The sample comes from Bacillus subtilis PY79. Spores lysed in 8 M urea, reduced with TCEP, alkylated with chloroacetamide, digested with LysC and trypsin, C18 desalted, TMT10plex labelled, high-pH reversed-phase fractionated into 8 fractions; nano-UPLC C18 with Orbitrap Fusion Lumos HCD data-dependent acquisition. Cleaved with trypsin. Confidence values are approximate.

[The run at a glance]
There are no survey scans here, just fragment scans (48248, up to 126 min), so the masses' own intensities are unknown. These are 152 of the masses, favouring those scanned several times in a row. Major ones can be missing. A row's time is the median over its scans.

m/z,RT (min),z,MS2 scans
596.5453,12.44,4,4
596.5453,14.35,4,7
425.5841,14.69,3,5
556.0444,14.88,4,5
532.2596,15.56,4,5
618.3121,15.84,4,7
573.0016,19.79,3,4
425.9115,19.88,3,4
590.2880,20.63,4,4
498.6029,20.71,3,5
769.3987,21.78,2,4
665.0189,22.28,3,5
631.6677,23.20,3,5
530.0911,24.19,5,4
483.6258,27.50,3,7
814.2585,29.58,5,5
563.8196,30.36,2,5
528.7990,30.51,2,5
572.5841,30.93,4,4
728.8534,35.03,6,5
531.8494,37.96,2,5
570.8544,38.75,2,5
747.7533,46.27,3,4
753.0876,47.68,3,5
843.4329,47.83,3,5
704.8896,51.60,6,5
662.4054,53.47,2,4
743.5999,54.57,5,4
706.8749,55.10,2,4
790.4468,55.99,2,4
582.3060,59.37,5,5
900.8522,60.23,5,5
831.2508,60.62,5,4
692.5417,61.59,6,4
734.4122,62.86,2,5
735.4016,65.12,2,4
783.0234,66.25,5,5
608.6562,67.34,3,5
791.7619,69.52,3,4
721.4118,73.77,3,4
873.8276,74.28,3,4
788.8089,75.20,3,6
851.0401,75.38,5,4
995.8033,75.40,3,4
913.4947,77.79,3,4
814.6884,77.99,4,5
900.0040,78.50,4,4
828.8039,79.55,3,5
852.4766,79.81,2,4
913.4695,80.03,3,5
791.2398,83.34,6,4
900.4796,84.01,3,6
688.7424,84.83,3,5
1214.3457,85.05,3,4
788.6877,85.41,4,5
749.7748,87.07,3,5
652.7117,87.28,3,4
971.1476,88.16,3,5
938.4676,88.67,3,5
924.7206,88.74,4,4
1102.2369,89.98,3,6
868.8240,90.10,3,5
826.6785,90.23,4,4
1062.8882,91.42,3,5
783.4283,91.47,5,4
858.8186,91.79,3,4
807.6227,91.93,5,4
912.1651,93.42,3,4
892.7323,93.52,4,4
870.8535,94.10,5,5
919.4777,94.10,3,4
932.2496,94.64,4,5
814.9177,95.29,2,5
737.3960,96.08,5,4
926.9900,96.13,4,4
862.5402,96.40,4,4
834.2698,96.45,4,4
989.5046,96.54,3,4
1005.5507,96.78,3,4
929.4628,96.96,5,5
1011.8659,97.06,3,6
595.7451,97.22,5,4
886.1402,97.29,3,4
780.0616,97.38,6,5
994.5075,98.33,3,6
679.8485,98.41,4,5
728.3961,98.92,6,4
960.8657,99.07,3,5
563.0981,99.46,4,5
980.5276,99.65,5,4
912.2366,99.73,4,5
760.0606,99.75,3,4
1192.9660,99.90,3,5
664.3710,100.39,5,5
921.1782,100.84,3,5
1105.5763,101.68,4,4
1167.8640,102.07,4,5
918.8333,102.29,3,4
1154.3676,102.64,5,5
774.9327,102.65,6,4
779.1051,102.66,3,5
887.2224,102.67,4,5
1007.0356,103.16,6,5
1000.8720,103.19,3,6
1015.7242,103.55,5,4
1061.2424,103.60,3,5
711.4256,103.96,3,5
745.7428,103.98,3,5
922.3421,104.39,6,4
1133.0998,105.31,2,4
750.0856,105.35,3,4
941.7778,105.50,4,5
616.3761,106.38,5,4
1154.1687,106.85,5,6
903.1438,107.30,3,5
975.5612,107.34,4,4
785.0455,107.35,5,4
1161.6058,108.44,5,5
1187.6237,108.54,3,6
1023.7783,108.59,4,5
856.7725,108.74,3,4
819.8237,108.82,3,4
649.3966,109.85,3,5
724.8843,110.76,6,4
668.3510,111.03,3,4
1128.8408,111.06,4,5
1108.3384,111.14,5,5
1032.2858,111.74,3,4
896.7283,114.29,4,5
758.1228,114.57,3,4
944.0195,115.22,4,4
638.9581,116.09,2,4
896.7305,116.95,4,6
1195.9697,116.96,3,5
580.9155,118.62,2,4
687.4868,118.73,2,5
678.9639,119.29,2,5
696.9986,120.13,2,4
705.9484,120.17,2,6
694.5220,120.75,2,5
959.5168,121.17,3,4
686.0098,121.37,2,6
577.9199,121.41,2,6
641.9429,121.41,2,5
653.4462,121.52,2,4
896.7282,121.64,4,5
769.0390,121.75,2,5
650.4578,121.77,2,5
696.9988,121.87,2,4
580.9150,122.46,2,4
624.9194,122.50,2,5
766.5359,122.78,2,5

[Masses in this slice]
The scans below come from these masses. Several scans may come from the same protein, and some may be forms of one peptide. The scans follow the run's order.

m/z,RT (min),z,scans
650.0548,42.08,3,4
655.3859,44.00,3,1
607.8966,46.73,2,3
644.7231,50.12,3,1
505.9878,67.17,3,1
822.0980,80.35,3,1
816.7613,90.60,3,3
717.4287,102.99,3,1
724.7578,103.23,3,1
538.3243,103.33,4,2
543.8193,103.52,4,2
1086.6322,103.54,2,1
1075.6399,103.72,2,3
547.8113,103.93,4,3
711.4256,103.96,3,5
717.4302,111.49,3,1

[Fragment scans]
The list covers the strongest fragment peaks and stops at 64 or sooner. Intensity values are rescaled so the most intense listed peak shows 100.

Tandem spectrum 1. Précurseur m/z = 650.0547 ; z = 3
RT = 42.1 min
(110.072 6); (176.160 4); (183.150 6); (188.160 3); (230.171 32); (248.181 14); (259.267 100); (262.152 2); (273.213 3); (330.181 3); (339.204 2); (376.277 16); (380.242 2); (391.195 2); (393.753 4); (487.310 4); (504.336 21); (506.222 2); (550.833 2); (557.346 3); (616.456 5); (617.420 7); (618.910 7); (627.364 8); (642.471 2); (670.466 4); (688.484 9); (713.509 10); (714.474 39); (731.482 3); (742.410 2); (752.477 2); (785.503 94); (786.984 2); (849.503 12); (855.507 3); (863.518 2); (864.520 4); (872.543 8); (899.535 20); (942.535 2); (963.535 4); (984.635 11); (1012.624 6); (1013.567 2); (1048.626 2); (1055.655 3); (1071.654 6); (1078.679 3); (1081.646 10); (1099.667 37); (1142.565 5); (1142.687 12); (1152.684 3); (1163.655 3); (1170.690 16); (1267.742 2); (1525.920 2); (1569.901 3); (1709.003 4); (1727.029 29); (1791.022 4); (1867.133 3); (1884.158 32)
Identified fragments: 376.277 y1 +K[TMT6plex], 504.336 y2 +Q, 617.420 y3 +I, 714.474 y4 +P, 872.543 y6 +SA, 1099.667 y8 +NI, 963.535 b4, 1163.655 b6 +IS, 487.310 y2-NH3, 670.466 b2-CH4SO, 899.535 b4-CH4SO, 1012.624 b5-CH4SO, 1170.690 b7-CH4SO, 1267.742 b8-CH4SO, 339.204 int. PIQ, 230.171 cleaved tag
Candidate peptides:
#1 [TMT6plex]-M[Oxidation]K[TMT6plex]DNISAPIQK[TMT6plex] (0.99)
Source protein: D-alanyl-D-alanine carboxypeptidase DacF (dacF, P38422)

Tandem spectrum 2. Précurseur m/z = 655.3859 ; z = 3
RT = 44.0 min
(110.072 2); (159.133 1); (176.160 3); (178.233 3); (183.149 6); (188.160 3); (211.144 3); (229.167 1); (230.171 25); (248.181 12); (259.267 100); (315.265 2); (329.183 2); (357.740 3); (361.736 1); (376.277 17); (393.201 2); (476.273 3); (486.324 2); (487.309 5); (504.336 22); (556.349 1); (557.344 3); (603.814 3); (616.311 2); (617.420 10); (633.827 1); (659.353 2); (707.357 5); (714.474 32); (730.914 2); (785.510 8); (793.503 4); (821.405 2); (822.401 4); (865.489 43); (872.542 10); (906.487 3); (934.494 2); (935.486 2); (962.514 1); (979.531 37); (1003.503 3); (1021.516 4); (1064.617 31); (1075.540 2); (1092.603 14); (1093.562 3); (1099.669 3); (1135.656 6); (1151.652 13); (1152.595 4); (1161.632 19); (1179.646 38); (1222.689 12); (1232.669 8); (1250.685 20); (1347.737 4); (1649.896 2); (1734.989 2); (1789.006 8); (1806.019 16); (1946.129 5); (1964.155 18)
Relative to scan 1, the neutral mass is about 15.99 Da heavier. The peaks in common include scan 1's y1, y2, y3, y4, y6 and y8. Shifted by that mass: scan 1's b4 to 979.531, b6 to 1179.646.
Identified fragments: 376.277 y1 +K[TMT6plex], 504.336 y2 +Q, 617.420 y3 +I, 714.474 y4 +P, 357.740 y4++, 785.510 y5 +A, 872.542 y6 +S, 1099.669 y8 +NI, 393.201 b1 +[TMT6plex]-M[Dioxidation], 865.489 b3 +K[TMT6plex]D, 979.531 b4 +N, 1179.646 b6 +IS, 1250.685 b7 +A, 1347.737 b8 +P, 730.914 b9++ +I, 486.324 y2-H2O, 487.309 y2-NH3, 1161.632 b6-H2O, 1232.669 b7-H2O, 1151.652 a6, 1222.689 a7, 1964.155 parent, 183.149 int. PI-CO, 211.144 int. PI, 230.171 cleaved tag
Candidate peptides:
#1 [TMT6plex]-M[Dioxidation]K[TMT6plex]DNISAPIQK[TMT6plex] (0.90)
Source protein: D-alanyl-D-alanine carboxypeptidase DacF (dacF, P38422)

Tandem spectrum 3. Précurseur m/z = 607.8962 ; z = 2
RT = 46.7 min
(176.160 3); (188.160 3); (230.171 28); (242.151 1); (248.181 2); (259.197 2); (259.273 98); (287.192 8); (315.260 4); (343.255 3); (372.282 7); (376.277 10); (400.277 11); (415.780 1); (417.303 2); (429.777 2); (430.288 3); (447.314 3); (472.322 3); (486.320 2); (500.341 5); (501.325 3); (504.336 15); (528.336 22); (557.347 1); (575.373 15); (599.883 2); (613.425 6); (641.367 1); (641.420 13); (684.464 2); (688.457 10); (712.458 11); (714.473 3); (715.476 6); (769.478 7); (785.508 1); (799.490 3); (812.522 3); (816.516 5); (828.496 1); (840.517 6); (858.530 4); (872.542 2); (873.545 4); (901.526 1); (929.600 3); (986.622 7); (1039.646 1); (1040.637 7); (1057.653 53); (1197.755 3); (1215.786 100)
Compared with scan 1, this peptide measures about 733.36 Da lighter. The peaks in common include that scan's y1, y2, y4 and y6. Moved by the same mass: that scan's b6 to 430.288 (b2 here).
Identified fragments: 376.277 y1 +K[TMT6plex], 504.336 y2 +Q, 714.473 y4 +PI, 785.508 y5 +A, 872.542 y6 +S, 343.255 b1 +[TMT6plex]-I, 430.288 b2 +S, 501.325 b3 +A, 315.260 a1, 230.171 cleaved tag
Candidate peptides:
#1 [TMT6plex]-ISAPIQK[TMT6plex] (0.65)
Source protein: D-alanyl-D-alanine carboxypeptidase DacF (dacF, P38422), if the peptide is right

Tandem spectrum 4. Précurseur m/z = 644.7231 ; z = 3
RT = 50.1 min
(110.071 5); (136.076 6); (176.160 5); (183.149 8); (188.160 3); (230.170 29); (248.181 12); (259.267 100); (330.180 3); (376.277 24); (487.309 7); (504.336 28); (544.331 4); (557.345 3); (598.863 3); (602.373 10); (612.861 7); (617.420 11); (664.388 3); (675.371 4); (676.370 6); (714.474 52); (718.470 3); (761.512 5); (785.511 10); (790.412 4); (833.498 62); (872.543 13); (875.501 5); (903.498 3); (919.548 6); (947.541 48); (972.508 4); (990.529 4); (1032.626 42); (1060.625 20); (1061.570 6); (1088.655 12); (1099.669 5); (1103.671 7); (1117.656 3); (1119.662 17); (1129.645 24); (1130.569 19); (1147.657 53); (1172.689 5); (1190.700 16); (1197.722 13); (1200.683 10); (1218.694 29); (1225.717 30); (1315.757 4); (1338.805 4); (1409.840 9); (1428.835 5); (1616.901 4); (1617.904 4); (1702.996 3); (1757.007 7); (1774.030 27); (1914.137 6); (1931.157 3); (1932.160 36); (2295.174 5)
Relative to scan 1, the neutral mass is about 15.99 Da lighter. The peaks in common include that scan's y1, y2, y3, y4, y6 and y8. Moved by the same mass: that scan's b4 to 947.541, b6 to 1147.657.
Identified fragments: 376.277 y1 +K[TMT6plex], 504.336 y2 +Q, 617.420 y3 +I, 714.474 y4 +P, 785.511 y5 +A, 872.543 y6 +S, 1099.669 y8 +NI, 718.470 b2 +[TMT6plex]-MK[TMT6plex], 833.498 b3 +D, 947.541 b4 +N, 1060.625 b5 +I, 1147.657 b6 +S, 1218.694 b7 +A, 1315.757 b8 +P, 1428.835 b9 +I, 487.309 y2-NH3, 1129.645 b6-H2O, 1200.683 b7-H2O, 919.548 a4, 1032.626 a5, 1119.662 a6, 1190.700 a7, 1932.160 parent, 230.170 cleaved tag
Candidate peptides:
#1 [TMT6plex]-MK[TMT6plex]DNISAPIQK[TMT6plex] (0.99)
Source protein: D-alanyl-D-alanine carboxypeptidase DacF (dacF, P38422)

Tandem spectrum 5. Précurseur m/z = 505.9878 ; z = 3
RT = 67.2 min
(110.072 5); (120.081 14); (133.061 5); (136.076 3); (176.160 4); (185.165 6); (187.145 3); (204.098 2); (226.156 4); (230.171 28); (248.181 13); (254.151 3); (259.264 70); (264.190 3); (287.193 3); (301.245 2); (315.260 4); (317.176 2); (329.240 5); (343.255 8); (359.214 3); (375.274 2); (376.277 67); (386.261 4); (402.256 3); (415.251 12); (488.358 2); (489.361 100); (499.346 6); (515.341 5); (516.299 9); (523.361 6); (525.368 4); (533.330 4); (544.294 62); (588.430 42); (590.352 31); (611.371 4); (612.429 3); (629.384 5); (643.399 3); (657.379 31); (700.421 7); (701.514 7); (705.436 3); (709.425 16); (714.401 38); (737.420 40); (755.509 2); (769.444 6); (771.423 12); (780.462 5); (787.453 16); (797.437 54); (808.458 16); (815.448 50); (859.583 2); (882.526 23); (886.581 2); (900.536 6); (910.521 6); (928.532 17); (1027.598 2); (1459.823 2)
Identified fragments: 376.277 y1 +K[TMT6plex], 489.361 y2 +L, 588.430 y3 +V, 701.514 y4 +L, 859.583 y6 +GT, 287.193 b1 +[TMT6plex]-G, 415.251 b2 +Q, 544.294 b3 +E, 657.379 b4 +L, 714.401 b5 +G, 815.448 b6 +T, 928.532 b7 +L, 1027.598 b8 +V, 797.437 b6-H2O, 910.521 b7-H2O, 516.299 a3, 629.384 a4, 787.453 a6, 230.171 cleaved tag
Candidate peptides:
#1 [TMT6plex]-GQELGTLVLK[TMT6plex] (0.99)
Source protein: D-alanyl-D-alanine carboxypeptidase DacF (dacF, P38422)
Probably mixed in: [TMT6plex]-ATLQGLSELK[TMT6plex] (3+, m/z 506.65): 402.256 b2, 515.341 b3, 643.399 b4, 700.421 b5, 705.436 y4, 900.536 b7

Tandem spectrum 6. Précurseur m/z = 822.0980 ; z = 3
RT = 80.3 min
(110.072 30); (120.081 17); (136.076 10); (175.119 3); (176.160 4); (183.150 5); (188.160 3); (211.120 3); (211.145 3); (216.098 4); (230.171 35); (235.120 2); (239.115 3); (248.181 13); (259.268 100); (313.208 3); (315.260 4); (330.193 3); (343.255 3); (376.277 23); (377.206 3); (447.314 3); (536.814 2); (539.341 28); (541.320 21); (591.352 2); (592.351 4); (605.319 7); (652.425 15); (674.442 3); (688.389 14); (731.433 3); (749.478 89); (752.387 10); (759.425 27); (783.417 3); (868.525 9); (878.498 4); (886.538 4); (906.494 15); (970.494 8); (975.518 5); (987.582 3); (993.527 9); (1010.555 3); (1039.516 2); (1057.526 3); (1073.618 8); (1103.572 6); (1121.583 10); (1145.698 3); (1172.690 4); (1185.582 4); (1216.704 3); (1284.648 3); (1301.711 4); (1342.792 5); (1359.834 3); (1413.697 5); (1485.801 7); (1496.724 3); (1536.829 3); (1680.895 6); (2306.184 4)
Identified fragments: 376.277 y1 +K[TMT6plex], 539.341 y2 +Y, 652.425 y3 +L, 749.478 y4 +P, 886.538 y5 +H, 987.582 y6 +T, 377.206 b1 +[TMT6plex]-M[Oxidation], 605.319 b3 +LD, 752.387 b4 +F, 970.494 b6 +AF, 1057.526 b7 +S, 1185.582 b8 +Q, 541.320 b3-CH4SO, 688.389 b4-CH4SO, 759.425 b5-CH4SO, 906.494 b6-CH4SO, 993.527 b7-CH4SO, 1039.516 b7-H2O, 1121.583 b8-CH4SO, 1284.648 b9-CH4SO, 1413.697 b10-CH4SO, 110.072 H immonium, 120.081 F immonium, 136.076 Y immonium, 230.171 cleaved tag
Candidate peptides:
#1 [TMT6plex]-M[Oxidation]LDFAFSQYETHPLYK[TMT6plex] (0.90)
Source protein: D-alanyl-D-alanine carboxypeptidase DacF (dacF, P38422)

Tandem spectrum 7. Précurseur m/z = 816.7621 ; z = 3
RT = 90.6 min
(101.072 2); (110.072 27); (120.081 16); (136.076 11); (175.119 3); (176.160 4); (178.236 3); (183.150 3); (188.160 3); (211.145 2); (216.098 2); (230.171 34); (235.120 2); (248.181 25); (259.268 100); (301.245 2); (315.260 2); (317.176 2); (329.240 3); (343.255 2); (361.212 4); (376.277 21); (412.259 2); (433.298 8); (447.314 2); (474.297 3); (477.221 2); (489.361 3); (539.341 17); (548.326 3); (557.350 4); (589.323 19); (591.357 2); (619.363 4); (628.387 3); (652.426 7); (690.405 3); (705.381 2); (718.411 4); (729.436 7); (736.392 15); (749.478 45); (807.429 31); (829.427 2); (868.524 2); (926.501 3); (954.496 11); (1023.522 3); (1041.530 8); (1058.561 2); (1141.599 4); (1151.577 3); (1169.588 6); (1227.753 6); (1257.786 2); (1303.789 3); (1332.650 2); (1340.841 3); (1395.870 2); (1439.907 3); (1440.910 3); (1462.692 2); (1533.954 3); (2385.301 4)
Against scan 6, this peptide measures about 16.01 Da lighter. Shared peaks include scan 6's y1, y2, y3 and y4. Moved by the same mass: that scan's b3 to 589.323, b4 to 736.392, b6 to 954.496, b7 to 1041.530, b8 to 1169.588.
Identified fragments: 376.277 y1 +K[TMT6plex], 539.341 y2 +Y, 652.426 y3 +L, 749.478 y4 +P, 361.212 b1 +[TMT6plex]-M, 474.297 b2 +L, 589.323 b3 +D, 736.392 b4 +F, 807.429 b5 +A, 954.496 b6 +F, 1041.530 b7 +S, 1169.588 b8 +Q, 1332.650 b9 +Y, 1023.522 b7-H2O, 1151.577 b8-H2O, 926.501 a6, 1141.599 a8, 183.150 int. PL-CO, 211.145 int. PL, 216.098 int. SQ, 235.120 int. HP, 101.072 Q immonium, 110.072 H immonium, 120.081 F immonium, 136.076 Y immonium, 230.171 cleaved tag
Candidate peptides:
#1 [TMT6plex]-MLDFAFSQYETHPLYK[TMT6plex] (0.99)
Source protein: D-alanyl-D-alanine carboxypeptidase DacF (dacF, P38422)

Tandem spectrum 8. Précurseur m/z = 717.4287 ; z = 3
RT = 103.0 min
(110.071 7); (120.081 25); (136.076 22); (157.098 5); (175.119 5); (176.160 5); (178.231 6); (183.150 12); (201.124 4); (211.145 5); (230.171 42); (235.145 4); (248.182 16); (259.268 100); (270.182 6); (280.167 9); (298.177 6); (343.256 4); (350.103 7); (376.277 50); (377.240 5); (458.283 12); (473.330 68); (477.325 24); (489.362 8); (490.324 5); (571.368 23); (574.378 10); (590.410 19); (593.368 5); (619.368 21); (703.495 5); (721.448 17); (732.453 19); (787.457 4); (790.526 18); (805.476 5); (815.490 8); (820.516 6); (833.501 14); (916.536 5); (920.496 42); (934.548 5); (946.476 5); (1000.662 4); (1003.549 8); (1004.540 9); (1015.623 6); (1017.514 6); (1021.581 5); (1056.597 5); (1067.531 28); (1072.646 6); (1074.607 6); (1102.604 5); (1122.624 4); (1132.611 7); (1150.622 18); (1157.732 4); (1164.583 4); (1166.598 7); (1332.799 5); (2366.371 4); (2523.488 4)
Identified fragments: 376.277 y1 +K[TMT6plex], 477.325 y2 +T, 590.410 y3 +L, 703.495 y4 +I, 790.526 y5 +S, 1000.662 y7 +PI, 377.240 b1 +[TMT6plex]-F, 490.324 b2 +I, 619.368 b3 +E, 732.453 b4 +L, 833.501 b5 +T, 934.548 b6 +T, 1021.581 b7 +S, 1150.622 b8 +E, 815.490 b5-H2O, 916.536 b6-H2O, 1132.611 b8-H2O, 1122.624 a8, 280.167 int. PIS-H2O, 298.177 int. PIS, 120.081 F immonium, 230.171 cleaved tag
Candidate peptides:
#1 [TMT6plex]-FIELTTSEPISILTK[TMT6plex] (0.99)
Source protein: D-alanyl-D-alanine carboxypeptidase DacF (dacF, P38422)
Probably mixed in: [TMT6plex]-IDLFSDM[Oxidation]VYVFTPK[TMT6plex] (3+, m/z 717.06): 458.283 b2, 473.330 y2, 571.368 b3, 574.378 y3, 721.448 y4, 820.516 y5, 920.496 b6, 1067.531 b7, 1166.598 b8

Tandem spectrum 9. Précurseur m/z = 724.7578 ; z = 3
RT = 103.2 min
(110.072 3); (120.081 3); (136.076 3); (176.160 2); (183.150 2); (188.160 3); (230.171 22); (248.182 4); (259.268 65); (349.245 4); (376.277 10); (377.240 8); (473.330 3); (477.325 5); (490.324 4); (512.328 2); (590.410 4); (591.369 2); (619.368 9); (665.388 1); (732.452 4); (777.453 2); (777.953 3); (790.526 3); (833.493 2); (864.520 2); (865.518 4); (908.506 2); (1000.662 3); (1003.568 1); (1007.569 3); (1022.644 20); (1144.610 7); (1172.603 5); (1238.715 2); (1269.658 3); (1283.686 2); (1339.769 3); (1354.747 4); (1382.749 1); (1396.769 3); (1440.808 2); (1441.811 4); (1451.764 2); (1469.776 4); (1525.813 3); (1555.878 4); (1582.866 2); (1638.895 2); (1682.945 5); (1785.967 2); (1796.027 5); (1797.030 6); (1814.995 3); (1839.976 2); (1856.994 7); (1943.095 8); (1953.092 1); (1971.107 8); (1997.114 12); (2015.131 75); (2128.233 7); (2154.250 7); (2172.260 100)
Compared with scan 8, the neutral mass is about 21.99 Da heavier. The peaks in common include scan 8's b3, b4, b5, y1, y2, y3, y5 and y7. Moved by the same mass: scan 8's b8 to 1172.603.
Identified fragments: 376.277 y1 +K[TMT6plex], 477.325 y2 +T, 590.410 y3 +L, 790.526 y5 +SI, 1000.662 y7 +PI, 1238.715 y9 +SE[Cation:Na], 1339.769 y10 +T, 1440.808 y11 +T, 777.453 y12++ +L, 1682.945 y13 +E, 1796.027 y14 +I, 377.240 b1 +[TMT6plex]-F, 490.324 b2 +I, 619.368 b3 +E, 732.452 b4 +L, 833.493 b5 +T, 1172.603 b8 +TSE[Cation:Na], 1269.658 b9 +P, 1382.749 b10 +I, 1469.776 b11 +S, 1582.866 b12 +I, 1003.568 b7-H2O, 1451.764 b11-H2O, 349.245 a1, 591.369 a3, 1144.610 a8, 1354.747 a10, 2172.260 parent, 120.081 F immonium, 230.171 cleaved tag, 1797.030 y14 iso1
Candidate peptides:
#1 [TMT6plex]-FIELTTSEPISILTK[TMT6plex] plus a sodium ion in place of a proton (+21.982 Da), site not determined (0.90)
Source protein: D-alanyl-D-alanine carboxypeptidase DacF (dacF, P38422)

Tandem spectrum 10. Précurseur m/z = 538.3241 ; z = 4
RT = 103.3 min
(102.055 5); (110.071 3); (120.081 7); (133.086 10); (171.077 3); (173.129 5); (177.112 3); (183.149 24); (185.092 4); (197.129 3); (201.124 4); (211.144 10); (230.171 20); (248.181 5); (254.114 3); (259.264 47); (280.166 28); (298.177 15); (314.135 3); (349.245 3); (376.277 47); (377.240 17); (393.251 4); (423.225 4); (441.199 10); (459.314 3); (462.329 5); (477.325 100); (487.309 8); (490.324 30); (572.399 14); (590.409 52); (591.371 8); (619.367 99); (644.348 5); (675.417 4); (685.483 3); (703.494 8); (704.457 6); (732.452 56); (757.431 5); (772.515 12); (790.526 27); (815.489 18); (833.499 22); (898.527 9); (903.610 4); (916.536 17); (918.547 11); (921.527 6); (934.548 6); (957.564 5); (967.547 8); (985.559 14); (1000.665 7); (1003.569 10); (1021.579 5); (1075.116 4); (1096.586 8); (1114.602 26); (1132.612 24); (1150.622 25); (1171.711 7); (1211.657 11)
Same neutral mass as scan 8, at another charge and at about the same time. Shared peaks include scan 8's b7, b8, y1, y2, y3, y4, y5 and y7.
Identified fragments: 376.277 y1 +K[TMT6plex], 477.325 y2 +T, 590.409 y3 +L, 703.494 y4 +I, 790.526 y5 +S, 903.610 y6 +I, 1000.665 y7 +P, 377.240 b1 +[TMT6plex]-F, 490.324 b2 +I, 619.367 b3 +E, 732.452 b4 +L, 833.499 b5 +T, 934.548 b6 +T, 1021.579 b7 +S, 1150.622 b8 +E, 459.314 y2-H2O, 572.399 y3-H2O, 685.483 y4-H2O, 772.515 y5-H2O, 815.489 b5-H2O, 916.536 b6-H2O, 1003.569 b7-H2O, 1132.612 b8-H2O, 349.245 a1, 462.329 a2, 591.371 a3, 704.457 a4, 173.129 int. IS-CO, 183.149 int. PI-CO, 201.124 int. IS, 211.144 int. PI, 280.166 int. PIS-H2O, 298.177 int. PIS, 314.135 int. SEP, 102.055 E immonium, 120.081 F immonium, 230.171 cleaved tag
Candidate peptides:
#1 [TMT6plex]-FIELTTSEPISILTK[TMT6plex] (0.99)
Source protein: D-alanyl-D-alanine carboxypeptidase DacF (dacF, P38422)

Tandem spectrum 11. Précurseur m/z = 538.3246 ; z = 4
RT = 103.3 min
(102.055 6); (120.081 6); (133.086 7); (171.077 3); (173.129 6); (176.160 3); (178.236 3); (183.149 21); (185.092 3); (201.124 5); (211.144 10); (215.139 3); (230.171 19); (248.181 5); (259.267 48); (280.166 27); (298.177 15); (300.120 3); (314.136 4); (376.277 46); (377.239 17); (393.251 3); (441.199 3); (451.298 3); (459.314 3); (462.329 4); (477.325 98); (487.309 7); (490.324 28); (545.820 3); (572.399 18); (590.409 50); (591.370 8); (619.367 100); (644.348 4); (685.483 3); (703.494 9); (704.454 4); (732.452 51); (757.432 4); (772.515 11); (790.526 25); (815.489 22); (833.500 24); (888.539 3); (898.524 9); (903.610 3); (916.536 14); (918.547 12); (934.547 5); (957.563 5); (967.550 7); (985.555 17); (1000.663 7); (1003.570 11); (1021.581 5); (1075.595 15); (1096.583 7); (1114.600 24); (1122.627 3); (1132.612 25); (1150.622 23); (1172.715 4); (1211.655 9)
Same precursor as scan 10 and at about the same time. Recurring here: that scan's b8, y1, y2, y3, y4, y5, y6 and y7.
Identified fragments: 376.277 y1 +K[TMT6plex], 477.325 y2 +T, 590.409 y3 +L, 703.494 y4 +I, 790.526 y5 +S, 903.610 y6 +I, 1000.663 y7 +P, 377.239 b1 +[TMT6plex]-F, 490.324 b2 +I, 619.367 b3 +E, 732.452 b4 +L, 833.500 b5 +T, 934.547 b6 +T, 1021.581 b7 +S, 1150.622 b8 +E, 459.314 y2-H2O, 572.399 y3-H2O, 685.483 y4-H2O, 772.515 y5-H2O, 815.489 b5-H2O, 916.536 b6-H2O, 1003.570 b7-H2O, 1132.612 b8-H2O, 462.329 a2, 591.370 a3, 704.454 a4, 1122.627 a8, 173.129 int. IS-CO, 183.149 int. PI-CO, 201.124 int. IS, 211.144 int. PI, 215.139 int. LT, 280.166 int. PIS-H2O, 298.177 int. PIS, 314.136 int. SEP, 102.055 E immonium, 120.081 F immonium, 230.171 cleaved tag
Candidate peptides:
#1 [TMT6plex]-FIELTTSEPISILTK[TMT6plex] (0.99)
Source protein: D-alanyl-D-alanine carboxypeptidase DacF (dacF, P38422)

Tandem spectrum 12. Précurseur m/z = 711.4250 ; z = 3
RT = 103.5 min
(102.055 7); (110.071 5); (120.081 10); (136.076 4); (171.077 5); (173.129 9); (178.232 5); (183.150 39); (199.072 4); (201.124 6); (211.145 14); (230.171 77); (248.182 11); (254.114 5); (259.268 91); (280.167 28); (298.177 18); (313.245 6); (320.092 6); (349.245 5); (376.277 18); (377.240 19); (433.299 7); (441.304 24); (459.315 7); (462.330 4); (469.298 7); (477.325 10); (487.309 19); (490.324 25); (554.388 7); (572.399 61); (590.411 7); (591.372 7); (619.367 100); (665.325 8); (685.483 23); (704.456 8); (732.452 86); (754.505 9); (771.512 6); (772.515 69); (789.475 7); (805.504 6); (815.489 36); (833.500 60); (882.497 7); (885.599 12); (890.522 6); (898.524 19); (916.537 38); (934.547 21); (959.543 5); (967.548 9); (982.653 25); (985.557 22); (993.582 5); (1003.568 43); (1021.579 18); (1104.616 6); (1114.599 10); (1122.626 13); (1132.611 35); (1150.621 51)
Identified fragments: -
Candidate peptides: unidentified

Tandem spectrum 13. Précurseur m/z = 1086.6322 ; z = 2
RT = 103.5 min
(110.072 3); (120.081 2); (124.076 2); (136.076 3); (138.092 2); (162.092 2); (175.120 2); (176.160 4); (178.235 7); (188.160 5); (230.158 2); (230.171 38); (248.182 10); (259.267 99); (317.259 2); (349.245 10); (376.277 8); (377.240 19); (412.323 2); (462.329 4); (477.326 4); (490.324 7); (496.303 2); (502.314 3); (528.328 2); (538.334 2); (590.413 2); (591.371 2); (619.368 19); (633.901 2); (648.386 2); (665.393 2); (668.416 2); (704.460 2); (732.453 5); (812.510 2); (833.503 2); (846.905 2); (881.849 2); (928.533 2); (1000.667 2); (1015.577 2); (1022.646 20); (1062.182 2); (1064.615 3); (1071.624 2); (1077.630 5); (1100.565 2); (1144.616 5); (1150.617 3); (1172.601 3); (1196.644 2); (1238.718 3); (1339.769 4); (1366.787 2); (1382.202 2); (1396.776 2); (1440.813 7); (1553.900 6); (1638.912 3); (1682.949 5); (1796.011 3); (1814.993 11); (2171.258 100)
Same neutral mass as scan 9, at another charge and at about the same time. The peaks in common include that scan's y2, y3, y7, y9, y10, y11, y13 and y14.
Identified fragments: 376.277 y1 +K[TMT6plex], 477.326 y2 +T, 590.413 y3 +L, 1000.667 y7, 1238.718 y9 +SE[Cation:Na], 1339.769 y10 +T, 1440.813 y11 +T, 1553.900 y12 +L, 1682.949 y13 +E, 1796.011 y14 +I, 377.240 b1 +[TMT6plex]-F, 490.324 b2 +I, 619.368 b3 +E, 732.453 b4 +L, 833.503 b5 +T, 1172.601 b8 +TSE[Cation:Na], 349.245 a1, 462.329 a2, 591.371 a3, 704.460 a4, 1144.616 a8, 1077.630 parent-H2O++, 120.081 F immonium, 230.171 cleaved tag
Candidate peptides:
#1 [TMT6plex]-FIELTTSEPISILTK[TMT6plex], carrying a sodium ion in place of a proton (+21.982 Da) at an undetermined site (0.90)
Source protein: D-alanyl-D-alanine carboxypeptidase DacF (dacF, P38422)

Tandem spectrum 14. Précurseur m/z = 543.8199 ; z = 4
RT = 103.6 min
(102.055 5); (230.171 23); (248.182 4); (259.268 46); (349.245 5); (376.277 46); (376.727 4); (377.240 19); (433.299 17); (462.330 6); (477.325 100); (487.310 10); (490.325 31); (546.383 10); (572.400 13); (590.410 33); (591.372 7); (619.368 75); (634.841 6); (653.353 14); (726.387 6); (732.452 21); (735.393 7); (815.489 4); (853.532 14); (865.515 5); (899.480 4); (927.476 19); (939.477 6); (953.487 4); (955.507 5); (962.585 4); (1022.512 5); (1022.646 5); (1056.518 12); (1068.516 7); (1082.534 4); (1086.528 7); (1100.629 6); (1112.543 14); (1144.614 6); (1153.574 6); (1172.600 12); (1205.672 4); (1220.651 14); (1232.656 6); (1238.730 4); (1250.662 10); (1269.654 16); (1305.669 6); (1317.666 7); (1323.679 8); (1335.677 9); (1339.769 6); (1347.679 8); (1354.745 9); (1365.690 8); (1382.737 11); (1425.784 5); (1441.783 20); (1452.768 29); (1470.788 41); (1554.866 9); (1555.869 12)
Same neutral mass as scan 13, in a different charge state and at about the same time. Recurring here: scan 13's b3, b4, b8, y1, y2, y3, y9 and y10.
Identified fragments: 376.277 y1 +K[TMT6plex], 477.325 y2 +T, 590.410 y3 +L, 1238.730 y9, 1339.769 y10 +T, 377.240 b1 +[TMT6plex]-F, 490.325 b2 +I, 619.368 b3 +E, 732.452 b4 +L, 1172.600 b8, 1269.654 b9 +P, 1382.737 b10 +I, 572.400 y3-H2O, 815.489 b5-H2O, 349.245 a1, 462.330 a2, 591.372 a3, 1144.614 a8, 1354.745 a10, 102.055 E immonium, 230.171 cleaved tag
Candidate peptides:
#1 [TMT6plex]-FIELTTSEPISILTK[TMT6plex] and a sodium ion in place of a proton (+21.982 Da), position not fixed by the fragments (0.90)
Source protein: D-alanyl-D-alanine carboxypeptidase DacF (dacF, P38422)

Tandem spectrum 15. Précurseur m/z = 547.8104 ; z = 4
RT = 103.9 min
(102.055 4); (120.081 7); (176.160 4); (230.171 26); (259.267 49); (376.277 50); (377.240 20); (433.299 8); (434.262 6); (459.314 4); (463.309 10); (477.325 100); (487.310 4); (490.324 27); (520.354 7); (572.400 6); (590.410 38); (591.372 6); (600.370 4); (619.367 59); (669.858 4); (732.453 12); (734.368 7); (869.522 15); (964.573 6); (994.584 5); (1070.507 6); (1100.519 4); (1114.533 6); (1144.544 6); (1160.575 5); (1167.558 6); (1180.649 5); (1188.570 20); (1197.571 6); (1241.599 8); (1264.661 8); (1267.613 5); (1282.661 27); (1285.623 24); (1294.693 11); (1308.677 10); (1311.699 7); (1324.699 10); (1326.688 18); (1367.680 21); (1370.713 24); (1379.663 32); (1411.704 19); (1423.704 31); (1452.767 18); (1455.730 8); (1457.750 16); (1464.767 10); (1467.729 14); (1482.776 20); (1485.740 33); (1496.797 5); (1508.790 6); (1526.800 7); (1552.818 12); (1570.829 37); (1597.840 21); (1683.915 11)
Against scan 11, this peptide measures about 37.94 Da heavier. Recurring here: that scan's b1, b2, b3, b4, y1, y2 and y3. Shifted by that mass: scan 11's b8 to 1188.570.
Identified fragments: 376.277 y1 +K[TMT6plex], 477.325 y2 +T, 590.410 y3 +L, 377.240 b1 +[TMT6plex]-F, 490.324 b2 +I, 619.367 b3 +E, 732.453 b4 +L, 1188.570 b8, 1285.623 b9 +P, 1485.740 b11 +IS, 459.314 y2-H2O, 572.400 y3-H2O, 669.858 y10-NH3++, 1267.613 b9-H2O, 1467.729 b11-H2O, 591.372 a3, 1160.575 a8, 1457.750 a11, 102.055 E immonium, 120.081 F immonium, 230.171 cleaved tag
Candidate peptides:
#1 [TMT6plex]-FIELTTSEPISILTK[TMT6plex] and a calcium ion in place of two protons (+37.947 Da), position not fixed by the fragments (0.90)
Source protein: D-alanyl-D-alanine carboxypeptidase DacF (dacF, P38422)

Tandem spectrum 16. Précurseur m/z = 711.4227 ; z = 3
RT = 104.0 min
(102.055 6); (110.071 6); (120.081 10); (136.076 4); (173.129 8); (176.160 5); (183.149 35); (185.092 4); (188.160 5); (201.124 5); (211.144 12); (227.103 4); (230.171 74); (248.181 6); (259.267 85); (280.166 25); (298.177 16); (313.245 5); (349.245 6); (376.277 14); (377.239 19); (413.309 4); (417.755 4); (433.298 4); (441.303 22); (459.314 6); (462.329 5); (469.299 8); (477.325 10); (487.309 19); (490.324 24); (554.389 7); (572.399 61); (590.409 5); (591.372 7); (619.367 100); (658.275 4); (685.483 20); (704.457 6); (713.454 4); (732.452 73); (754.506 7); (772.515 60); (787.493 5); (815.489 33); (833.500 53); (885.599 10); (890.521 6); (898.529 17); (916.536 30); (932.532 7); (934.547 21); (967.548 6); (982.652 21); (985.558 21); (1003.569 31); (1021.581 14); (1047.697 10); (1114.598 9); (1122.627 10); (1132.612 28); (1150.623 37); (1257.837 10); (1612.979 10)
Identified fragments: -
Candidate peptides: unknown

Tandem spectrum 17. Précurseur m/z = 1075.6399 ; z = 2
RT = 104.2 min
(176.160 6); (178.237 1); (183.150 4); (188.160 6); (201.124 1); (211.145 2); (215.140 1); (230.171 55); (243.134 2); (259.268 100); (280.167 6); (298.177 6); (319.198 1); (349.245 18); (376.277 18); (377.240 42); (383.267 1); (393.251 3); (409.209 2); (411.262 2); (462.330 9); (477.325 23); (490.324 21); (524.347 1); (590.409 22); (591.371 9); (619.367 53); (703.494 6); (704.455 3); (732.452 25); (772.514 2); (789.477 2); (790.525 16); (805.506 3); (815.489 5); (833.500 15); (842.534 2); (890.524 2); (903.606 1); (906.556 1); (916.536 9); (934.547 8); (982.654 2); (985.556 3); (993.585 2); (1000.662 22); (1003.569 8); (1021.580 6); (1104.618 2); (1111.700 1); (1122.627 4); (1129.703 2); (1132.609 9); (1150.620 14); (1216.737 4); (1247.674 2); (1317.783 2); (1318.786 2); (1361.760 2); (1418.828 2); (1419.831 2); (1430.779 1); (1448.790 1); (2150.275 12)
Same neutral mass as scan 8, at another charge. Shared peaks include that scan's b7, b8, y1, y2, y3, y4, y5 and y7.
Identified fragments: 376.277 y1 +K[TMT6plex], 477.325 y2 +T, 590.409 y3 +L, 703.494 y4 +I, 790.525 y5 +S, 903.606 y6 +I, 1000.662 y7 +P, 1129.703 y8 +E, 1216.737 y9 +S, 1317.783 y10 +T, 1418.828 y11 +T, 377.240 b1 +[TMT6plex]-F, 490.324 b2 +I, 619.367 b3 +E, 732.452 b4 +L, 833.500 b5 +T, 934.547 b6 +T, 1021.580 b7 +S, 1150.620 b8 +E, 1247.674 b9 +P, 772.514 y5-H2O, 982.654 y7-H2O, 1111.700 y8-H2O, 815.489 b5-H2O, 916.536 b6-H2O, 1003.569 b7-H2O, 1132.609 b8-H2O, 349.245 a1, 462.330 a2, 591.371 a3, 704.455 a4, 805.506 a5, 906.556 a6, 993.585 a7, 1122.627 a8, 2150.275 parent, 183.150 int. PI-CO, 201.124 int. IS, 211.145 int. PI, 215.140 int. LT, 243.134 int. IE, 280.167 int. PIS-H2O, 298.177 int. PIS, 411.262 int. PISI, 524.347 int. PISIL, 230.171 cleaved tag, 1318.786 y10 iso1, 1419.831 y11 iso1
Candidate peptides:
#1 [TMT6plex]-FIELTTSEPISILTK[TMT6plex] (0.99)
Source protein: D-alanyl-D-alanine carboxypeptidase DacF (dacF, P38422)

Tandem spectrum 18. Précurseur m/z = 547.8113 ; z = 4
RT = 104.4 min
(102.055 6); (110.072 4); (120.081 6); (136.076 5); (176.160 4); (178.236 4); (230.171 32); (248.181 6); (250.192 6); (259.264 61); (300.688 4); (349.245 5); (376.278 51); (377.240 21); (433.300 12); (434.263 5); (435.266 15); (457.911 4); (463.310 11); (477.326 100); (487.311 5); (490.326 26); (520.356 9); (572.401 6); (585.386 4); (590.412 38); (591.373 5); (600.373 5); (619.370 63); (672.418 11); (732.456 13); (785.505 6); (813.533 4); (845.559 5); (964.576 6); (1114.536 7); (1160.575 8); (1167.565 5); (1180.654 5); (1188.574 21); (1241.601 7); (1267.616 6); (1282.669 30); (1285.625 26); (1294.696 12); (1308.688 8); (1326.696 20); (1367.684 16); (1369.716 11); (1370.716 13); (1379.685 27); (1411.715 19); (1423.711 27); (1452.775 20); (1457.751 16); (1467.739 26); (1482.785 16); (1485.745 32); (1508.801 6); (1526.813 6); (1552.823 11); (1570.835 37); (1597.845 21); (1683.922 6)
The same precursor as scan 15. Recurring here: scan 15's b3, b4, b8, b9, b11, y1, y2 and y3.
Identified fragments: 376.278 y1 +K[TMT6plex], 477.326 y2 +T, 590.412 y3 +L, 377.240 b1 +[TMT6plex]-F, 490.326 b2 +I, 619.370 b3 +E, 732.456 b4 +L, 1188.574 b8, 1285.625 b9 +P, 1485.745 b11 +IS, 572.401 y3-H2O, 1267.616 b9-H2O, 1467.739 b11-H2O, 349.245 a1, 591.373 a3, 1160.575 a8, 1457.751 a11, 102.055 E immonium, 120.081 F immonium, 230.171 cleaved tag
Candidate peptides:
#1 [TMT6plex]-FIELTTSEPISILTK[TMT6plex] with a calcium ion in place of two protons (+37.947 Da); the site is not settled (0.90)
Source protein: D-alanyl-D-alanine carboxypeptidase DacF (dacF, P38422)

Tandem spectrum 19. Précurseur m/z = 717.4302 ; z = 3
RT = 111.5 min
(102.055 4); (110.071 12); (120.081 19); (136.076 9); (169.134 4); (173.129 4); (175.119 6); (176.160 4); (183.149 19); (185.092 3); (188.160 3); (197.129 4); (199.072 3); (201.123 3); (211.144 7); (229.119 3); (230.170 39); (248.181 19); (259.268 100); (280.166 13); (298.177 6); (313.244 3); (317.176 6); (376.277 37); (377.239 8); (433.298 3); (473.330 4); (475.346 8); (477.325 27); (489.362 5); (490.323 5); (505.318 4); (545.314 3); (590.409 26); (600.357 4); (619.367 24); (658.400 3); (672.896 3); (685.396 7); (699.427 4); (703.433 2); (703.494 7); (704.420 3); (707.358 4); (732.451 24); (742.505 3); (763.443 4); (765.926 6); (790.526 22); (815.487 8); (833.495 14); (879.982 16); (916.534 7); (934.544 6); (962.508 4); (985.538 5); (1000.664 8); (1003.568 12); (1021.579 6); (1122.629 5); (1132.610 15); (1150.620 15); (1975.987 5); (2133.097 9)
Same neutral mass as scan 11, at another charge, but 8 min later. Recurring here: scan 11's b7, b8, y1, y2, y3, y4, y5 and y7.
Identified fragments: 376.277 y1 +K[TMT6plex], 477.325 y2 +T, 590.409 y3 +L, 703.494 y4 +I, 790.526 y5 +S, 1000.664 y7 +PI, 377.239 b1 +[TMT6plex]-F, 490.323 b2 +I, 619.367 b3 +E, 732.451 b4 +L, 833.495 b5 +T, 934.544 b6 +T, 1021.579 b7 +S, 1150.620 b8 +E, 600.357 y9-NH3++, 815.487 b5-H2O, 916.534 b6-H2O, 1003.568 b7-H2O, 1132.610 b8-H2O, 1122.629 a8, 173.129 int. IS-CO, 183.149 int. PI-CO, 201.123 int. IS, 211.144 int. PI, 280.166 int. PIS-H2O, 298.177 int. PIS, 102.055 E immonium, 120.081 F immonium, 230.170 cleaved tag
Candidate peptides:
#1 [TMT6plex]-FIELTTSEPISILTK[TMT6plex] (0.99)
Source protein: D-alanyl-D-alanine carboxypeptidase DacF (dacF, P38422)

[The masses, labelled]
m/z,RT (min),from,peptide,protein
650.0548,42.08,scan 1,[TMT6plex]-M[Oxidation]K[TMT6plex]DNISAPIQK[TMT6plex],dacF
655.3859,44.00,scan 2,[TMT6plex]-M[Dioxidation]K[TMT6plex]DNISAPIQK[TMT6plex],dacF
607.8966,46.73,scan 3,[TMT6plex]-ISAPIQK[TMT6plex] (uncertain),"dacF, if the peptide is right"
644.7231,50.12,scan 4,[TMT6plex]-MK[TMT6plex]DNISAPIQK[TMT6plex],dacF
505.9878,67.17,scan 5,[TMT6plex]-GQELGTLVLK[TMT6plex],dacF
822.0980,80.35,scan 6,[TMT6plex]-M[Oxidation]LDFAFSQYETHPLYK[TMT6plex],dacF
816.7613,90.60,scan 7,[TMT6plex]-MLDFAFSQYETHPLYK[TMT6plex],dacF
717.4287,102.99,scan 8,[TMT6plex]-FIELTTSEPISILTK[TMT6plex],dacF
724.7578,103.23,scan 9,[TMT6plex]-FIELTTSEPISILTK[TMT6plex] with a sodium ion in place of a proton (+21.982 Da) (unlocalised),dacF
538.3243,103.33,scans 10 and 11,[TMT6plex]-FIELTTSEPISILTK[TMT6plex],dacF
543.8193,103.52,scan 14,"[TMT6plex]-FIELTTSEPISILTK[TMT6plex] and a sodium ion in place of a proton (+21.982 Da), position not fixed by the fragments",dacF
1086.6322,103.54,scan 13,[TMT6plex]-FIELTTSEPISILTK[TMT6plex] + a sodium ion in place of a proton (+21.982 Da) (site open),dacF
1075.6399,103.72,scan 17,[TMT6plex]-FIELTTSEPISILTK[TMT6plex],dacF
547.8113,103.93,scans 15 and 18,[TMT6plex]-FIELTTSEPISILTK[TMT6plex] with a calcium ion in place of two protons (+37.947 Da) (unlocalised),dacF
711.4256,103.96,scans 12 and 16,not assigned,-
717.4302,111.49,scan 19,[TMT6plex]-FIELTTSEPISILTK[TMT6plex],dacF

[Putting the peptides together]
- Scans 1, 2, 4, 5, 6, 7, 8, 9, 10, 11, 13, 14, 15, 17, 18 and 19: 4 peptides of D-alanyl-D-alanine carboxypeptidase DacF (dacF, P38422). These scans cover residues 272-287, 304-318 and 332-352 of its 389 residues. Scan 3 may belong here too.